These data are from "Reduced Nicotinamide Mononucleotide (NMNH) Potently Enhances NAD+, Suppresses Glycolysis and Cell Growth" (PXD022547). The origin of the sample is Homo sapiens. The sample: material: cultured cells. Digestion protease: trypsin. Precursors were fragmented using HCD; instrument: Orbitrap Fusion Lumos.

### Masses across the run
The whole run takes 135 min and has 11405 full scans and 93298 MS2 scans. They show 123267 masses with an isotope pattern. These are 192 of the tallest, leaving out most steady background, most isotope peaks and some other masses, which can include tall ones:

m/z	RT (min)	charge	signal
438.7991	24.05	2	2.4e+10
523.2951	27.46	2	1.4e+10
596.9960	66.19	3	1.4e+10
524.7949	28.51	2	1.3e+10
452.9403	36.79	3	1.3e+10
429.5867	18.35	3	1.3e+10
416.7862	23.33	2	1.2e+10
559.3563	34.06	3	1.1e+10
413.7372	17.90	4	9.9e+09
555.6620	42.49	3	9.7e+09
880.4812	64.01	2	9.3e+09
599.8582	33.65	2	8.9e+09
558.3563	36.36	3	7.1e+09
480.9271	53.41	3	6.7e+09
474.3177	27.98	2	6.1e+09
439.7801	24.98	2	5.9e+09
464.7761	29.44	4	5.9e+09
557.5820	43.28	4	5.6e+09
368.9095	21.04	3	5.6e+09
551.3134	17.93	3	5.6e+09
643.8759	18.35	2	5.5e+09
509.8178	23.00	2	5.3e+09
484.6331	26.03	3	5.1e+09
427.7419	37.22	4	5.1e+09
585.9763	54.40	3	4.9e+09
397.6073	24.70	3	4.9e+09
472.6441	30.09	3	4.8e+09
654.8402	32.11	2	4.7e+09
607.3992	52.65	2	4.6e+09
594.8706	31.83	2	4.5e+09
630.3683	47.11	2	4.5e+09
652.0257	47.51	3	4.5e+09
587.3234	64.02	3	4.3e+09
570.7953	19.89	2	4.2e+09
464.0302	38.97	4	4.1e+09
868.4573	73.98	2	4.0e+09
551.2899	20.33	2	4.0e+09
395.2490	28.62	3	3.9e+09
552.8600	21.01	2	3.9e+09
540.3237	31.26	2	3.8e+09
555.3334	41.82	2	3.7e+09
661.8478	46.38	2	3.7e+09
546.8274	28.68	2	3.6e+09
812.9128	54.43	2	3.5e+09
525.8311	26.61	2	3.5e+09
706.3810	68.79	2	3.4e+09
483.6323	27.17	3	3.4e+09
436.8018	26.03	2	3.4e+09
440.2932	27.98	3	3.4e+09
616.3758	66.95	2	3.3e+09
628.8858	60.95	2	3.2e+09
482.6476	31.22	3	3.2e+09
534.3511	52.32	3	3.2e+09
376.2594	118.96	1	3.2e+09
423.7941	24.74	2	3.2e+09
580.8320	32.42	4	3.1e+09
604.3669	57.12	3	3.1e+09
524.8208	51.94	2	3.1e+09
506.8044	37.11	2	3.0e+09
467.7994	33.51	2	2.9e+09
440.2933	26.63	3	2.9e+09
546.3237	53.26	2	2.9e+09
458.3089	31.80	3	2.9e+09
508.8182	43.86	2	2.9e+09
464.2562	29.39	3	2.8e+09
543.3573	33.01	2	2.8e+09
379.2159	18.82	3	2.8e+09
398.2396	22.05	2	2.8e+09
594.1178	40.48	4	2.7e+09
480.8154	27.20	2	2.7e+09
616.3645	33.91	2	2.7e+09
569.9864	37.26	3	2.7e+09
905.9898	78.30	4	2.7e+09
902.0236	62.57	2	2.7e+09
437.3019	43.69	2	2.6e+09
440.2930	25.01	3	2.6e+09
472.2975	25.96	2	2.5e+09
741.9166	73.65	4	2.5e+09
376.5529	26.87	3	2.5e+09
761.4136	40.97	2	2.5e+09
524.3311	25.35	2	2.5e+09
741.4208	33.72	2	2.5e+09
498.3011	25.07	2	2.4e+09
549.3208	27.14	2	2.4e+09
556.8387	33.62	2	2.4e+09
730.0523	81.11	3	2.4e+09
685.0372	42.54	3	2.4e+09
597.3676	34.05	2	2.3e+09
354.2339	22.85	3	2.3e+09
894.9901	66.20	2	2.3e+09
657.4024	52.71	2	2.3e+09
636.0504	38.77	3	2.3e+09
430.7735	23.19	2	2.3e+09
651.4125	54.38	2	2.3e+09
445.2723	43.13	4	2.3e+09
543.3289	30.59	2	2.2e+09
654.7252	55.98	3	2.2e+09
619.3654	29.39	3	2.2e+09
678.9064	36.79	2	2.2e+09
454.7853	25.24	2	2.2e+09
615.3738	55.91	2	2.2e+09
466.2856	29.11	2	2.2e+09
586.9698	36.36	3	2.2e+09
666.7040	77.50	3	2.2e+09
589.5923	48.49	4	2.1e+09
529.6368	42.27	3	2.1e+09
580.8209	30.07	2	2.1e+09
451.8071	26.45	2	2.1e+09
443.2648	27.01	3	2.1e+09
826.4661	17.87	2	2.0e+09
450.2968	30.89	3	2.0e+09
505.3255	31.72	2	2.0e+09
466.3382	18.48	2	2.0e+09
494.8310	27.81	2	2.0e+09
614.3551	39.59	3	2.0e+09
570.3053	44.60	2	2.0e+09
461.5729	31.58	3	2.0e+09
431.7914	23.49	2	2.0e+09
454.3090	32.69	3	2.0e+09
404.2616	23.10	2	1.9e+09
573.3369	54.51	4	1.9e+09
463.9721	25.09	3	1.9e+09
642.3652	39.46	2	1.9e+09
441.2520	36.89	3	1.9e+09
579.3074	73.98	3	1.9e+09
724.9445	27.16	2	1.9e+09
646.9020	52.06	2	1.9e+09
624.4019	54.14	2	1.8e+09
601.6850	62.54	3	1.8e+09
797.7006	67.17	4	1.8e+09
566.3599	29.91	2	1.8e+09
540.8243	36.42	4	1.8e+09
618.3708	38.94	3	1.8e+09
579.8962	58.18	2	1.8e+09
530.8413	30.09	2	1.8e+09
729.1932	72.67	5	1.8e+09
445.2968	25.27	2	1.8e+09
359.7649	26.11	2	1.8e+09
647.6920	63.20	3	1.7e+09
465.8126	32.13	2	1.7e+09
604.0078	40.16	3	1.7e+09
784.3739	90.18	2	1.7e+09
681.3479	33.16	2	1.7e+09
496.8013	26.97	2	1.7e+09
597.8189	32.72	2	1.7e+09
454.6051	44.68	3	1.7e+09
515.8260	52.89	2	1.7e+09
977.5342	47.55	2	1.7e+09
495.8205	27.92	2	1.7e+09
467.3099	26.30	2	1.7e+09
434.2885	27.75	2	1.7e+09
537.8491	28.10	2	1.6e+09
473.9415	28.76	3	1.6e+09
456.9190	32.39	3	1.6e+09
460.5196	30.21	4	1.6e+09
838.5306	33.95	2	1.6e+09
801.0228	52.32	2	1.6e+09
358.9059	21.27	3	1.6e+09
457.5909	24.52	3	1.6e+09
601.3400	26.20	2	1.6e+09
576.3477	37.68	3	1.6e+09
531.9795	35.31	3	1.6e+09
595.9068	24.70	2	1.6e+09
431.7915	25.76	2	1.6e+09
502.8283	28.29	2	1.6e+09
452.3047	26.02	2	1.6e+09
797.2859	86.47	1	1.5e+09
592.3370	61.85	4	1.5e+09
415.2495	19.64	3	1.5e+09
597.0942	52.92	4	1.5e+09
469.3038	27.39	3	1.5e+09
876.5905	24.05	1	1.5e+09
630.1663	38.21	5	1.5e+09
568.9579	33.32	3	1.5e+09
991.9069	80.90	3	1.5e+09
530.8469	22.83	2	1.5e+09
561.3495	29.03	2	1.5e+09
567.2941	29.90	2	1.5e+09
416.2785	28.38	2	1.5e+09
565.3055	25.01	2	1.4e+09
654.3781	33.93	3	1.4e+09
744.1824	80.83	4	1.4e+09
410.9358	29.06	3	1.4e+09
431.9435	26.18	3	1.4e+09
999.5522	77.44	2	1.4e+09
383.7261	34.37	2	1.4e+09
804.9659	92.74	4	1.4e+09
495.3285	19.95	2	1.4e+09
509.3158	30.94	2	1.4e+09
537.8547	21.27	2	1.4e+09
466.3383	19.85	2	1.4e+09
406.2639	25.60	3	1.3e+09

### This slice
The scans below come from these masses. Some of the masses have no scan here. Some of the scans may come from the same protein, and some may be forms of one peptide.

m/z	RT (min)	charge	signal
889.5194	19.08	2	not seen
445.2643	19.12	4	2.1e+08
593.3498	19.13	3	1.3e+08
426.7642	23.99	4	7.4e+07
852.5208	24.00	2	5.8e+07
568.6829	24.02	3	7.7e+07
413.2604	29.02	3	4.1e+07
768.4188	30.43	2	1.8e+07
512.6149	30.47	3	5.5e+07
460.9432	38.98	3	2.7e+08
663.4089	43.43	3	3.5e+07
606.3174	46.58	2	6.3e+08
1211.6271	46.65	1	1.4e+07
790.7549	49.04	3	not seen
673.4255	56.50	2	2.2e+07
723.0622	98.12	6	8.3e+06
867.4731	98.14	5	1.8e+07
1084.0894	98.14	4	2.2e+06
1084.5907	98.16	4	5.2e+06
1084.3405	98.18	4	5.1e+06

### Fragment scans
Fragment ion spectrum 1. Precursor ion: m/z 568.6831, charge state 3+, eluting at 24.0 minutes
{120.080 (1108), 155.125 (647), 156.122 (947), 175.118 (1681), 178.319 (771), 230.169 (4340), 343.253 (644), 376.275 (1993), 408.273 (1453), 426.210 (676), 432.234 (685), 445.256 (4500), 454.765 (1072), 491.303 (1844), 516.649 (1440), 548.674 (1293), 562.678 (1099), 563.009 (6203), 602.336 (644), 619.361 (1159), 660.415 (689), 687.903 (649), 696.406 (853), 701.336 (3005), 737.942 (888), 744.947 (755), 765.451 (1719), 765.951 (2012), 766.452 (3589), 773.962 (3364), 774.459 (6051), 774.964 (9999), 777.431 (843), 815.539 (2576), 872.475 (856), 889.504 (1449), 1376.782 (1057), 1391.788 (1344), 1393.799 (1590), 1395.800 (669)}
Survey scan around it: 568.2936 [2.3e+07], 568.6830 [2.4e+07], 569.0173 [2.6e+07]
Assignments:
ion	m/z
y1 +R	175.118
y5	889.504
y5 2+	445.256
b1 +[TMT6plex]-L	343.253
b3 +K[TMT6plex]D	815.539
b3 2+	408.273
y5-NH3	872.475
precursor-H2O 3+	562.678
precursor-NH3 3+	563.009
cleaved tag	230.169
Peptide: [TMT6plex]-LK[TMT6plex]DNEK[TMT6plex]NR
Confidence: 0.85

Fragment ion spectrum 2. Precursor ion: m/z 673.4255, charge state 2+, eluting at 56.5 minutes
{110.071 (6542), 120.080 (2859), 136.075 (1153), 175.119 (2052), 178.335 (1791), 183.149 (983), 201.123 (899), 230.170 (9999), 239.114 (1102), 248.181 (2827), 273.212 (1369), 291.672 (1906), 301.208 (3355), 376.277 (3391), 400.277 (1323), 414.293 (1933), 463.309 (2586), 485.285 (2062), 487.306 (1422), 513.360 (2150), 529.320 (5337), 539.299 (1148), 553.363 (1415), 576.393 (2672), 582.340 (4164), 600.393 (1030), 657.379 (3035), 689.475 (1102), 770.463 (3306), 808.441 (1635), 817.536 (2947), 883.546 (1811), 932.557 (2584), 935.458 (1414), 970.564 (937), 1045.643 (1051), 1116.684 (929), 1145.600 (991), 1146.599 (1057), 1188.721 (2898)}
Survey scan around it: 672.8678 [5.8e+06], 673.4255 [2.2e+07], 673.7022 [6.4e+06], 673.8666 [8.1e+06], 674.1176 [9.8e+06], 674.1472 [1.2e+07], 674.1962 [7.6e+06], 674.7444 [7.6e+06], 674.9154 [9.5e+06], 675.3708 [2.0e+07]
Assignments:
ion	m/z
y1 +K[TMT6plex]	376.277
y2 +S	463.309
y3 +I	576.393
y4 +L	689.475
y6 +EN	932.557
b2 +[TMT6plex]-LA	414.293
b4 +EN	657.379
b5 +L	770.463
b6 +I	883.546
cleaved tag	230.170
Peptide: [TMT6plex]-LAENLISK[TMT6plex]
Confidence: 0.75
Could also be: [TMT6plex]-ALENLISK[TMT6plex], probability 0.25
The peaks leave doubt about the order of one residue pair.

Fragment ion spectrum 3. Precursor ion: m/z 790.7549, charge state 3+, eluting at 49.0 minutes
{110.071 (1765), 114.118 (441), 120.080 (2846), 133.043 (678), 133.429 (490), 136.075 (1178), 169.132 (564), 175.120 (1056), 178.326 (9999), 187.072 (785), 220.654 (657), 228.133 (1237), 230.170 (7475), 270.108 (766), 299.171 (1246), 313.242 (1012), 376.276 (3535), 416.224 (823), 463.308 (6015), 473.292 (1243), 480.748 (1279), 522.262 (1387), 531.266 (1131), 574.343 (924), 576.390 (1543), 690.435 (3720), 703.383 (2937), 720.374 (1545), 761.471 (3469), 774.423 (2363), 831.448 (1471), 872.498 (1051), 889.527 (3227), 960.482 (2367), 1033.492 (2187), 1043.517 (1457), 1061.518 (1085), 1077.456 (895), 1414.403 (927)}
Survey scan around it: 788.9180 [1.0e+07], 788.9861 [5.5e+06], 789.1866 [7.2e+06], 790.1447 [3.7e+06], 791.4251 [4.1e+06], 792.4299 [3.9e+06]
Assignments:
ion	m/z
y1 +K[TMT6plex]	376.276
y2 +S	463.308
y3 +L	576.390
y4 +N	690.435
y5 +A	761.471
y6 +Q	889.527
b2 +K[TMT6plex]D	473.292
b3 +T	574.343
b4 +E	703.383
b5 +A	774.423
b6 +G	831.448
b6 2+	416.224
b7 +E	960.482
b7 2+	480.748
b8 +T	1061.518
b8 2+	531.266
y6-NH3	872.498
b8-H2O	1043.517
b8-H2O 2+	522.262
int. GE	187.072
int. VQ	228.133
int. VQA	299.171
immonium F	120.080
cleaved tag	230.170
Peptide: K[TMT6plex]DTEAGETFSSVQANLSK[TMT6plex]
Confidence: 0.95

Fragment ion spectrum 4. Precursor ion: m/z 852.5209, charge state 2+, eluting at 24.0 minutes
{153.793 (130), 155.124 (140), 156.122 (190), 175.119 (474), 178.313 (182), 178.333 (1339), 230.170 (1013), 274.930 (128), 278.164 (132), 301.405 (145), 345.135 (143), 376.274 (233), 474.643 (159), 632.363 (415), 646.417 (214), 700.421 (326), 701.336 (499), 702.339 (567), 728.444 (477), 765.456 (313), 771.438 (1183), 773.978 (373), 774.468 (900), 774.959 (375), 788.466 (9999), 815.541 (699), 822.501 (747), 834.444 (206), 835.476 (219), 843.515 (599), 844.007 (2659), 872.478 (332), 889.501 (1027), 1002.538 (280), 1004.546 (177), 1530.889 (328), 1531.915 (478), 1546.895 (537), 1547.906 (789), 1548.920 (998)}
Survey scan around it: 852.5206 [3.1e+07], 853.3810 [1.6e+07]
Same neutral mass as scan 1, in a different charge state and at about the same time. The peaks in common include scan 1's b3, y1 and y5.
Assignments:
ion	m/z
y1 +R	175.119
y3 +K[TMT6plex]N	646.417
y5 +NE	889.501
y6 +D	1004.546
b3 +[TMT6plex]-LK[TMT6plex]D	815.541
b7 2+	765.456
y5-NH3	872.478
precursor-H2O 2+	843.515
precursor-NH3 2+	844.007
cleaved tag	230.170
Peptide: [TMT6plex]-LK[TMT6plex]DNEK[TMT6plex]NR
Confidence: 0.95

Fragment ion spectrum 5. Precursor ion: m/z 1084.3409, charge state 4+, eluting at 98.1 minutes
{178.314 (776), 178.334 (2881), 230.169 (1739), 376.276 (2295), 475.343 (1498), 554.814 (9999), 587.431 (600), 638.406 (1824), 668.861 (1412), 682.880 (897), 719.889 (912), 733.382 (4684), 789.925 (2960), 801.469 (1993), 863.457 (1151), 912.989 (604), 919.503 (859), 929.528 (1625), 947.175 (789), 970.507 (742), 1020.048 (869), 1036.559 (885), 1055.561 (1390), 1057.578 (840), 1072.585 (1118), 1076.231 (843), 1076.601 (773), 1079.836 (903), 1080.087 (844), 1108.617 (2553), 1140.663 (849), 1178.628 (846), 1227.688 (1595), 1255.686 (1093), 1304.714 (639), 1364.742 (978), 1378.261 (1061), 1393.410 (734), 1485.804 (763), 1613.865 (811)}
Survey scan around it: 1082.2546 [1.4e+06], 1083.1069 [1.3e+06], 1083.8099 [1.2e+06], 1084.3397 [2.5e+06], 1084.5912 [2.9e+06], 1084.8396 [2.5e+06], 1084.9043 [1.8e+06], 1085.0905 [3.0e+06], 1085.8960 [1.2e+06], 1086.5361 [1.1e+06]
Assignments:
ion	m/z
y1 +K[TMT6plex]	376.276
y2 +V	475.343
y3 +Y	638.406
y4 +Y	801.469
y5 +Q	929.528
y6 +Q	1057.578
y8 +GL	1227.688
y9 +H	1364.742
y9 2+	682.880
y18 2+	1304.714
b1 +[TMT6plex]-K[TMT6plex]	587.431
b5	1108.617
b5 2+	554.814
b7 2+ +PM	668.861
b8 2+ +E	733.382
b9 2+ +I	789.925
b10 2+ +F	863.457
b11 2+ +V	912.989
b12 2+ +D	970.507
precursor-NH3 4+	1079.836
cleaved tag	230.169
precursor-NH3 4+ 13C	1080.087
Peptide: [TMT6plex]-K[TMT6plex]FMQDPMEIFVDDETK[TMT6plex]LTLHGLQQYYVK[TMT6plex] picked at isotope +1
Confidence: 0.99

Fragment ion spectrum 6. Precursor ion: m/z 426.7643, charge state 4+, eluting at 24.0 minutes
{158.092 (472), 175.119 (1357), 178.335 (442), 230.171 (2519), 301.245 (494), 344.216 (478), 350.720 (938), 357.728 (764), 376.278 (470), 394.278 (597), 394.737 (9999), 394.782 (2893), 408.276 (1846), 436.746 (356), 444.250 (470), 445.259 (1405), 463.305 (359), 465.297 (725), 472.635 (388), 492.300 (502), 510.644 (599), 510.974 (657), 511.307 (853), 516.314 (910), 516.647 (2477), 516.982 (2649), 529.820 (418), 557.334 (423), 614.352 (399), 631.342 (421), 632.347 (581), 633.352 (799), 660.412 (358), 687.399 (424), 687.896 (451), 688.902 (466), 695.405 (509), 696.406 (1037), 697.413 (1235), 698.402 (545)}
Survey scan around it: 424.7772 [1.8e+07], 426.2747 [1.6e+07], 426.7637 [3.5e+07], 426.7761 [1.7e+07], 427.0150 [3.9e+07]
Same neutral mass as scan 1, in a different charge state and at about the same time. Shared peaks include scan 1's b3 2+, y1 and y5 2+.
Assignments:
ion	m/z
y1 +R	175.119
y5 2+	445.259
b3 2+ +[TMT6plex]-LK[TMT6plex]D	408.276
b4 2+ +N	465.297
b5 2+ +E	529.820
b6 3+ +K[TMT6plex]	472.635
y1-NH3	158.092
y5-NH3 2+	436.746
cleaved tag	230.171
Peptide: [TMT6plex]-LK[TMT6plex]DNEK[TMT6plex]NR
Confidence: 0.99

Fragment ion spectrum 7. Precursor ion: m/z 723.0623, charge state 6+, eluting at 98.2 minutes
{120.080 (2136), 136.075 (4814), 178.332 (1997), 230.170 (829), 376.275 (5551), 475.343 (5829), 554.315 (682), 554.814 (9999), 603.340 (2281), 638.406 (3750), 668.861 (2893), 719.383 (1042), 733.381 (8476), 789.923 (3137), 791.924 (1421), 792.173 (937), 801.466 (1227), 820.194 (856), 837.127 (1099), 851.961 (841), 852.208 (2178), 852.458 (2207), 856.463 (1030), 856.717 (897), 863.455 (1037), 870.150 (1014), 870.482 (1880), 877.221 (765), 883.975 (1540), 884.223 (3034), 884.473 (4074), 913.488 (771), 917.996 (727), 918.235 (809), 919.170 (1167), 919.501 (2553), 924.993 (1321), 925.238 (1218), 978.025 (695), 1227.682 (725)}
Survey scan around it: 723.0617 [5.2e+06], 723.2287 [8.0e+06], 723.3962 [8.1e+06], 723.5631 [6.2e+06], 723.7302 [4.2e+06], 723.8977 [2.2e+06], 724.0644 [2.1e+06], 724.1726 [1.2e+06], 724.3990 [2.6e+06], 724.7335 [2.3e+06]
Assignments:
ion	m/z
y1 +K[TMT6plex]	376.275
y2 +V	475.343
y3 +Y	638.406
y4 +Y	801.466
y8	1227.682
y17 3+	837.127
y18 3+ +V	870.150
b5 2+	554.814
b6 2+ +P	603.340
b7 2+ +M	668.861
b8 2+ +E	733.381
b9 2+ +I	789.923
b10 2+ +F	863.455
immonium F	120.080
immonium Y	136.075
cleaved tag	230.170
y18 3+ 13C	870.482
Peptide: [TMT6plex]-K[TMT6plex]FMQDPMEIFVDDETK[TMT6plex]LTLHGLQQYYVK[TMT6plex]
Confidence: 0.90

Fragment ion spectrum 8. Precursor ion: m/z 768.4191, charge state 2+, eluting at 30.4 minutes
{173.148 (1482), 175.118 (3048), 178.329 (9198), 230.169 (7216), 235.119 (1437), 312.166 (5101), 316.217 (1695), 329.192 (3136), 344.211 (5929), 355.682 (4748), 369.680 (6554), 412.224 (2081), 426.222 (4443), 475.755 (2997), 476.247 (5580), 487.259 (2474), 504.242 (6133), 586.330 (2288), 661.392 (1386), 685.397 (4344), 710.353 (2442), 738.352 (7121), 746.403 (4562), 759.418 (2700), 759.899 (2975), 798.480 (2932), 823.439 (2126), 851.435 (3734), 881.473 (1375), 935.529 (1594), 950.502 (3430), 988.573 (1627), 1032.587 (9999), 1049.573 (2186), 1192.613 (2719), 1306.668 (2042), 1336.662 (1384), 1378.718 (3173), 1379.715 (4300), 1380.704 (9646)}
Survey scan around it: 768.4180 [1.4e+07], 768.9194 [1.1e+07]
Assignments:
ion	m/z
y1 +R	175.118
y3 +PG	329.192
y5 +GT	487.259
y6 +V	586.330
y7 +V	685.397
y8 +I	798.480
y9 +H	935.529
y10 +P	1032.587
y11 +C[Carbamidomethyl]	1192.613
b1 +[TMT6plex]-N	344.211
b2 +C[Carbamidomethyl]	504.242
b4 +PH	738.352
b5 +I	851.435
b6 +V	950.502
b6 2+	475.755
b7 +V	1049.573
y3-NH3	312.166
y4-H2O	412.224
a1	316.217
a2	476.247
a4	710.353
a5	823.439
precursor-H2O 2+	759.418
precursor-NH3 2+	759.899
int. PH	235.119
cleaved tag	230.169
Peptide: [TMT6plex]-NC[Carbamidomethyl]PHIVVGTPGR
Confidence: 0.99

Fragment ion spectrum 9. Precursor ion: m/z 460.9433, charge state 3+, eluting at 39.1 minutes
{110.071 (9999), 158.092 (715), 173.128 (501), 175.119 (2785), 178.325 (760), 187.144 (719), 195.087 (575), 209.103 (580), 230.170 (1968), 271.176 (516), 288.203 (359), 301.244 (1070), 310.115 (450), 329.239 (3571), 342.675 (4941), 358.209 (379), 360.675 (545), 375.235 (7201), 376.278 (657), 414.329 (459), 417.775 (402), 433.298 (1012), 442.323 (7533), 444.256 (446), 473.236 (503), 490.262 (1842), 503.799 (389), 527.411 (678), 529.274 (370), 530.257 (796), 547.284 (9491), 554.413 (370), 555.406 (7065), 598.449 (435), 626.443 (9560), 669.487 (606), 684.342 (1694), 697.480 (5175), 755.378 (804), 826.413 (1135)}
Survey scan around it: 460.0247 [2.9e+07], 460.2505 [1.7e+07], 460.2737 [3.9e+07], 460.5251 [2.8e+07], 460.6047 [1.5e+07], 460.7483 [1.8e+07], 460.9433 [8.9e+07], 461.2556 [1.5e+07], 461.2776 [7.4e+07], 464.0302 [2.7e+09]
Assignments: none
Peptide: no reliable match

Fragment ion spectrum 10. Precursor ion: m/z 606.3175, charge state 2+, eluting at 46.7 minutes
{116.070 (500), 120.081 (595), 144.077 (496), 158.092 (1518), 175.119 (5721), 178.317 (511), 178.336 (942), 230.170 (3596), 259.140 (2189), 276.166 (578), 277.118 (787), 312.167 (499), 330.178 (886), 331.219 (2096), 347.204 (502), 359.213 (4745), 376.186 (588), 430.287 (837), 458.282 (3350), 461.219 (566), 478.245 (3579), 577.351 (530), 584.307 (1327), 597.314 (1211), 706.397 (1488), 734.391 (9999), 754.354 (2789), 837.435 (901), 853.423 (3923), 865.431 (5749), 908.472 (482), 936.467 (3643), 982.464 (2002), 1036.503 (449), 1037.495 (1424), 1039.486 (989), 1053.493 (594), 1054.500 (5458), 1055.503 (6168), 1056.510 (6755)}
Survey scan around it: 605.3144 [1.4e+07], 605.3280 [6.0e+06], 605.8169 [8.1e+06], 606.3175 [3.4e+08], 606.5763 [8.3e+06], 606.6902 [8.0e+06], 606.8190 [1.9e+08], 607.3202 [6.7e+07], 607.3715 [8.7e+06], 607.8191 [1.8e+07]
Assignments:
ion	m/z
y1 +R	175.119
y2 +T	276.166
y3 +A	347.204
y4 +M	478.245
y6 +FE	754.354
y7 +V	853.423
b1 +[TMT6plex]-E	359.213
b2 +V	458.282
b4 +FE	734.391
b5 +M	865.431
b6 +A	936.467
y1-NH3	158.092
y2-NH3	259.140
y3-NH3	330.178
y4-NH3	461.219
a1	331.219
a2	430.287
a3	577.351
a4	706.397
a5	837.435
a6	908.472
precursor-H2O 2+	597.314
int. FE	277.118
int. VFE	376.186
immonium F	120.081
cleaved tag	230.170
Peptide: [TMT6plex]-EVFEMATR
Confidence: 0.99

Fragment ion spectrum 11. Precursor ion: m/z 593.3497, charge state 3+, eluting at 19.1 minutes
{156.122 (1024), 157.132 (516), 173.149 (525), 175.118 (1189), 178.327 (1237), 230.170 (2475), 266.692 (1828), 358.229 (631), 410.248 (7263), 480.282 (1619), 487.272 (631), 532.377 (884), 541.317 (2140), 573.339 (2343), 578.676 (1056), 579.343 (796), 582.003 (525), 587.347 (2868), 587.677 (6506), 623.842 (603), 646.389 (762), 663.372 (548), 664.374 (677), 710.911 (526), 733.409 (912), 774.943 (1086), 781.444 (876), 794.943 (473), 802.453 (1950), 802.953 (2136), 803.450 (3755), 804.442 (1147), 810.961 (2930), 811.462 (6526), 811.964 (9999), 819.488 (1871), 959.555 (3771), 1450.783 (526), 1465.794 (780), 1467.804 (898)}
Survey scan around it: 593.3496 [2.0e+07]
Assignments:
ion	m/z
y1 +R	175.118
y2 +K[TMT6plex]	532.377
y2 2+	266.692
y5 +GTE	819.488
y5 2+	410.248
y7 2+ +K[TMT6plex]D	646.389
y8 2+ +E	710.911
b1 +[TMT6plex]-Q	358.229
b2 +E	487.272
b4 +K[TMT6plex]D	959.555
b4 2+	480.282
b7 2+ +GTE	623.842
precursor-H2O 3+	587.347
precursor-NH3 3+	587.677
cleaved tag	230.170
Peptide: [TMT6plex]-QEK[TMT6plex]DGTEK[TMT6plex]R
Confidence: 0.99

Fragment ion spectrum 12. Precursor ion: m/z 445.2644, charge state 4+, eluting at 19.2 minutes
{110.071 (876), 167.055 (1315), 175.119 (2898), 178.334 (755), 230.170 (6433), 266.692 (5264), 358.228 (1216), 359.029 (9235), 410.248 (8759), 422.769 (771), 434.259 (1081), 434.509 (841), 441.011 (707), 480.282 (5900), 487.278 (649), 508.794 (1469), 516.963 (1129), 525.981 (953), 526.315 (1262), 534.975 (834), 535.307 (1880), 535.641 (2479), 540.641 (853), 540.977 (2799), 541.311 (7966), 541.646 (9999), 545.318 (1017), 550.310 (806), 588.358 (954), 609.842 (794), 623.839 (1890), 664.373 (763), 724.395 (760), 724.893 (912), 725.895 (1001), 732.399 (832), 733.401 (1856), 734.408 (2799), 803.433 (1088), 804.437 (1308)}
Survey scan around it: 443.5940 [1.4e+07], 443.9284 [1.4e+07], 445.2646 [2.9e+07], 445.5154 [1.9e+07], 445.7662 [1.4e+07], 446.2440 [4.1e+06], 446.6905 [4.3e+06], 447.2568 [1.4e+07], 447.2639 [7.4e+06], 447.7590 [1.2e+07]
The same neutral mass as scan 11, at another charge and at about the same time. Recurring here: scan 11's b1, b4 2+, b7 2+, y1, y2 2+ and y5 2+.
Assignments:
ion	m/z
y1 +R	175.119
y2 2+ +K[TMT6plex]	266.692
y5 2+ +GTE	410.248
b1 +[TMT6plex]-Q	358.228
b3 2+ +EK[TMT6plex]	422.769
b4 2+ +D	480.282
b5 2+ +G	508.794
b7 2+ +TE	623.839
b6-H2O 2+	550.310
precursor-NH3 4+	441.011
int. TEK[TMT6plex]	588.358
cleaved tag	230.170
Peptide: [TMT6plex]-QEK[TMT6plex]DGTEK[TMT6plex]R
Confidence: 0.99

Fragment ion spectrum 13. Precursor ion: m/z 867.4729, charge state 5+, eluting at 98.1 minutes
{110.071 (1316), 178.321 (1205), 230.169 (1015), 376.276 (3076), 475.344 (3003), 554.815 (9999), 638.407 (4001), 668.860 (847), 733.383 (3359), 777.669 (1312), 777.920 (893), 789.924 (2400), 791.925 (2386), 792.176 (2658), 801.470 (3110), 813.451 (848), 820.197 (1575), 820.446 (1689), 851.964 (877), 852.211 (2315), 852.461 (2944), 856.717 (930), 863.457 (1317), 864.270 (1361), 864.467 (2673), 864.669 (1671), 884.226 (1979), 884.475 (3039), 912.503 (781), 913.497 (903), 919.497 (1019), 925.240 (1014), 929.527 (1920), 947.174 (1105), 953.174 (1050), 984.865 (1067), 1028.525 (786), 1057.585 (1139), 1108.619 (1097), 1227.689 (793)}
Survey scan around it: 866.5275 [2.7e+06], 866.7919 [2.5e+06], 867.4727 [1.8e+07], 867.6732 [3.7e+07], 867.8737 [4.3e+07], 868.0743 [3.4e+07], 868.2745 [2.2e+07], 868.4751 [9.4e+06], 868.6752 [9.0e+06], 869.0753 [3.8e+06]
Same neutral mass as scan 7, at another charge and at about the same time. Recurring here: scan 7's b8 2+, b9 2+, b10 2+, y1, y2, y3, y4 and y8.
Assignments:
ion	m/z
y1 +K[TMT6plex]	376.276
y2 +V	475.344
y3 +Y	638.407
y4 +Y	801.470
y5 +Q	929.527
y6 +Q	1057.585
y8 +GL	1227.689
b5	1108.619
b5 2+	554.815
b7 2+ +PM	668.860
b8 2+ +E	733.383
b9 2+ +I	789.924
b10 2+ +F	863.457
y5-NH3	912.503
immonium H	110.071
cleaved tag	230.169
Peptide: [TMT6plex]-K[TMT6plex]FMQDPMEIFVDDETK[TMT6plex]LTLHGLQQYYVK[TMT6plex]
Confidence: 0.90

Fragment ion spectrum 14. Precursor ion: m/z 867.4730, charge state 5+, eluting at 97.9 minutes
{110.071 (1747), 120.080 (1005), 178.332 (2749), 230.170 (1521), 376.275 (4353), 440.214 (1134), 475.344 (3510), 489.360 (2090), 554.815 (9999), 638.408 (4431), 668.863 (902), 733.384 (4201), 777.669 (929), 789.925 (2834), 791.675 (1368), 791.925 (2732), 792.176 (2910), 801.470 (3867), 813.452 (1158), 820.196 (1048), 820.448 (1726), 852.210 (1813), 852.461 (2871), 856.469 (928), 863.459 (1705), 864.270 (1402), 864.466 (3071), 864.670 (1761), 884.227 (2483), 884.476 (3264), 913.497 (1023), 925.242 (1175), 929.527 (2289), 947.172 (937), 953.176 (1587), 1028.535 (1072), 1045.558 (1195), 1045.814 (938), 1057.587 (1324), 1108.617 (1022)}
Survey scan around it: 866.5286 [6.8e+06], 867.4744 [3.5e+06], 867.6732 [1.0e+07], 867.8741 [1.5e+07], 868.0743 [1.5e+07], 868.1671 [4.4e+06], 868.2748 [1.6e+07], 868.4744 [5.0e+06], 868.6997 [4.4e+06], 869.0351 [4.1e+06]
Same precursor as scan 13 and at about the same time. Recurring here: scan 13's b9 2+, b10 2+, y1, y2, y3, y4, y5 and y6.
Assignments:
ion	m/z
y1 +K[TMT6plex]	376.275
y2 +V	475.344
y3 +Y	638.408
y4 +Y	801.470
y5 +Q	929.527
y6 +Q	1057.587
b5	1108.617
b5 2+	554.815
b7 2+ +PM	668.863
b8 2+ +E	733.384
b9 2+ +I	789.925
b10 2+ +F	863.459
immonium H	110.071
immonium F	120.080
cleaved tag	230.170
Peptide: [TMT6plex]-K[TMT6plex]FMQDPMEIFVDDETK[TMT6plex]LTLHGLQQYYVK[TMT6plex]
Confidence: 0.90

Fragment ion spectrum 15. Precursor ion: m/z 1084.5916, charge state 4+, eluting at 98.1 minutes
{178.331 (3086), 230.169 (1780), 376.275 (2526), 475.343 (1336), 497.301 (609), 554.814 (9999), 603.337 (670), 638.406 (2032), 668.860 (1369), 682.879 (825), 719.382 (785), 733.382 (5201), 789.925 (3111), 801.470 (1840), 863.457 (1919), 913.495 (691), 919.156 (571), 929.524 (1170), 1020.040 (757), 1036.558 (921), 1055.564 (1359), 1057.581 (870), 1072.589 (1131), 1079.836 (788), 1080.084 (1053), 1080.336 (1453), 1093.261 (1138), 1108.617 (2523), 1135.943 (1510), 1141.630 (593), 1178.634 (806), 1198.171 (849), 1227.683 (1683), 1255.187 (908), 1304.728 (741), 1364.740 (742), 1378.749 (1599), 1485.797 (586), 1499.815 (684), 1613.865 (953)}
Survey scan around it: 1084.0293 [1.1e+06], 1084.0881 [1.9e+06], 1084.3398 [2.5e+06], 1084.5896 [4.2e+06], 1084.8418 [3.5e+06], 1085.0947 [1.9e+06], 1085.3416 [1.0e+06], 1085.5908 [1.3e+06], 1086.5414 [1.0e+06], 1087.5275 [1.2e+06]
Assignments:
ion	m/z
y1 +K[TMT6plex]	376.275
y2 +V	475.343
y3 +Y	638.406
y4 +Y	801.470
y5 +Q	929.524
y6 +Q	1057.581
y8 +GL	1227.683
y9 +H	1364.740
y9 2+	682.879
y17 2+	1255.187
y18 2+ +V	1304.728
b4 2+	497.301
b5 +D	1108.617
b5 2+	554.814
b6 2+ +P	603.337
b7 2+ +M	668.860
b8 2+ +E	733.382
b9 2+ +I	789.925
b10 2+ +F	863.457
b17 3+	919.156
precursor-NH3 4+	1079.836
cleaved tag	230.169
precursor-NH3 4+ 13C	1080.084
precursor-NH3 4+ 13C2	1080.336
Peptide: [TMT6plex]-K[TMT6plex]FMQDPMEIFVDDETK[TMT6plex]LTLHGLQQYYVK[TMT6plex] picked at isotope +2
Confidence: 0.99

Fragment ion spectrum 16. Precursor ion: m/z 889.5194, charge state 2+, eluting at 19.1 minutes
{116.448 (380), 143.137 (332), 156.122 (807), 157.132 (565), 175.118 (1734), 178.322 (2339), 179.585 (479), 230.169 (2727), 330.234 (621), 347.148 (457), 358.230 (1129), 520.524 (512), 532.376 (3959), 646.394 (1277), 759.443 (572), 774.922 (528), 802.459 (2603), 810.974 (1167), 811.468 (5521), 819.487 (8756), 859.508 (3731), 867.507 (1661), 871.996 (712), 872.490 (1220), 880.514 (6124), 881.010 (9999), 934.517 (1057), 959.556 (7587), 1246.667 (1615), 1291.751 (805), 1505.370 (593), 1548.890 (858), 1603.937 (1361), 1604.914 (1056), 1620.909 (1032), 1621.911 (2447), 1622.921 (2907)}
The same neutral mass as scan 11, in a different charge state and at about the same time. The peaks in common include scan 11's b1, b4, y1, y2, y5 and y7 2+.
Assignments:
ion	m/z
y1 +R	175.118
y2 +K[TMT6plex]	532.376
y5 +GTE	819.487
y6 +D	934.517
y7 2+ +K[TMT6plex]	646.394
b1 +[TMT6plex]-Q	358.230
b4 +EK[TMT6plex]D	959.556
b7 +GTE	1246.667
b8 +K[TMT6plex]	1603.937
b8 2+	802.459
a1	330.234
precursor-H2O 2+	880.514
precursor-NH3 2+	881.010
cleaved tag	230.169
Peptide: [TMT6plex]-QEK[TMT6plex]DGTEK[TMT6plex]R
Confidence: 0.98

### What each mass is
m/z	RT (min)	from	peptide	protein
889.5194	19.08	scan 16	[TMT6plex]-QEK[TMT6plex]DGTEK[TMT6plex]R	HMGA1
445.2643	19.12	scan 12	[TMT6plex]-QEK[TMT6plex]DGTEK[TMT6plex]R	HMGA1
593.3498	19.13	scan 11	[TMT6plex]-QEK[TMT6plex]DGTEK[TMT6plex]R	HMGA1
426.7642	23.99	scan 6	[TMT6plex]-LK[TMT6plex]DNEK[TMT6plex]NR	DDX39B
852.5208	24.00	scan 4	[TMT6plex]-LK[TMT6plex]DNEK[TMT6plex]NR	DDX39B
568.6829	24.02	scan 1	[TMT6plex]-LK[TMT6plex]DNEK[TMT6plex]NR	DDX39B
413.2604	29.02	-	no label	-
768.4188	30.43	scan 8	[TMT6plex]-NC[Carbamidomethyl]PHIVVGTPGR	DDX39B
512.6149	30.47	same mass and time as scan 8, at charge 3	[TMT6plex]-NC[Carbamidomethyl]PHIVVGTPGR	DDX39B
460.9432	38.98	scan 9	no label	-
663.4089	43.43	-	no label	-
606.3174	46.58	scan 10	[TMT6plex]-EVFEMATR	RHOA (or a close relative)
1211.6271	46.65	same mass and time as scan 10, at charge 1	[TMT6plex]-EVFEMATR	RHOA (or a close relative)
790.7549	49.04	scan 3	K[TMT6plex]DTEAGETFSSVQANLSK[TMT6plex]	RFC1
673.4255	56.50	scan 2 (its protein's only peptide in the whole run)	[TMT6plex]-LAENLISK[TMT6plex] (uncertain)	DGKK, if the peptide is right (rests on one peptide)
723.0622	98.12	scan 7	[TMT6plex]-K[TMT6plex]FMQDPMEIFVDDETK[TMT6plex]LTLHGLQQYYVK[TMT6plex]	DDX39B
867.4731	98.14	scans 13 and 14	[TMT6plex]-K[TMT6plex]FMQDPMEIFVDDETK[TMT6plex]LTLHGLQQYYVK[TMT6plex]	DDX39B
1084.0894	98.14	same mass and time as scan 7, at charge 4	[TMT6plex]-K[TMT6plex]FMQDPMEIFVDDETK[TMT6plex]LTLHGLQQYYVK[TMT6plex]	DDX39B
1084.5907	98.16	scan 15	[TMT6plex]-K[TMT6plex]FMQDPMEIFVDDETK[TMT6plex]LTLHGLQQYYVK[TMT6plex] picked at isotope +2	DDX39B
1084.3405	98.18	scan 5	[TMT6plex]-K[TMT6plex]FMQDPMEIFVDDETK[TMT6plex]LTLHGLQQYYVK[TMT6plex] picked at isotope +1	DDX39B

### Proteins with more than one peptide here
- Scans 1, 4, 5, 6, 7, 8, 13, 14 and 15: 3 peptides of Spliceosome RNA helicase DDX39B (DDX39B, Q13838). These scans cover residues 164-175 and 241-276 of its 428 residues.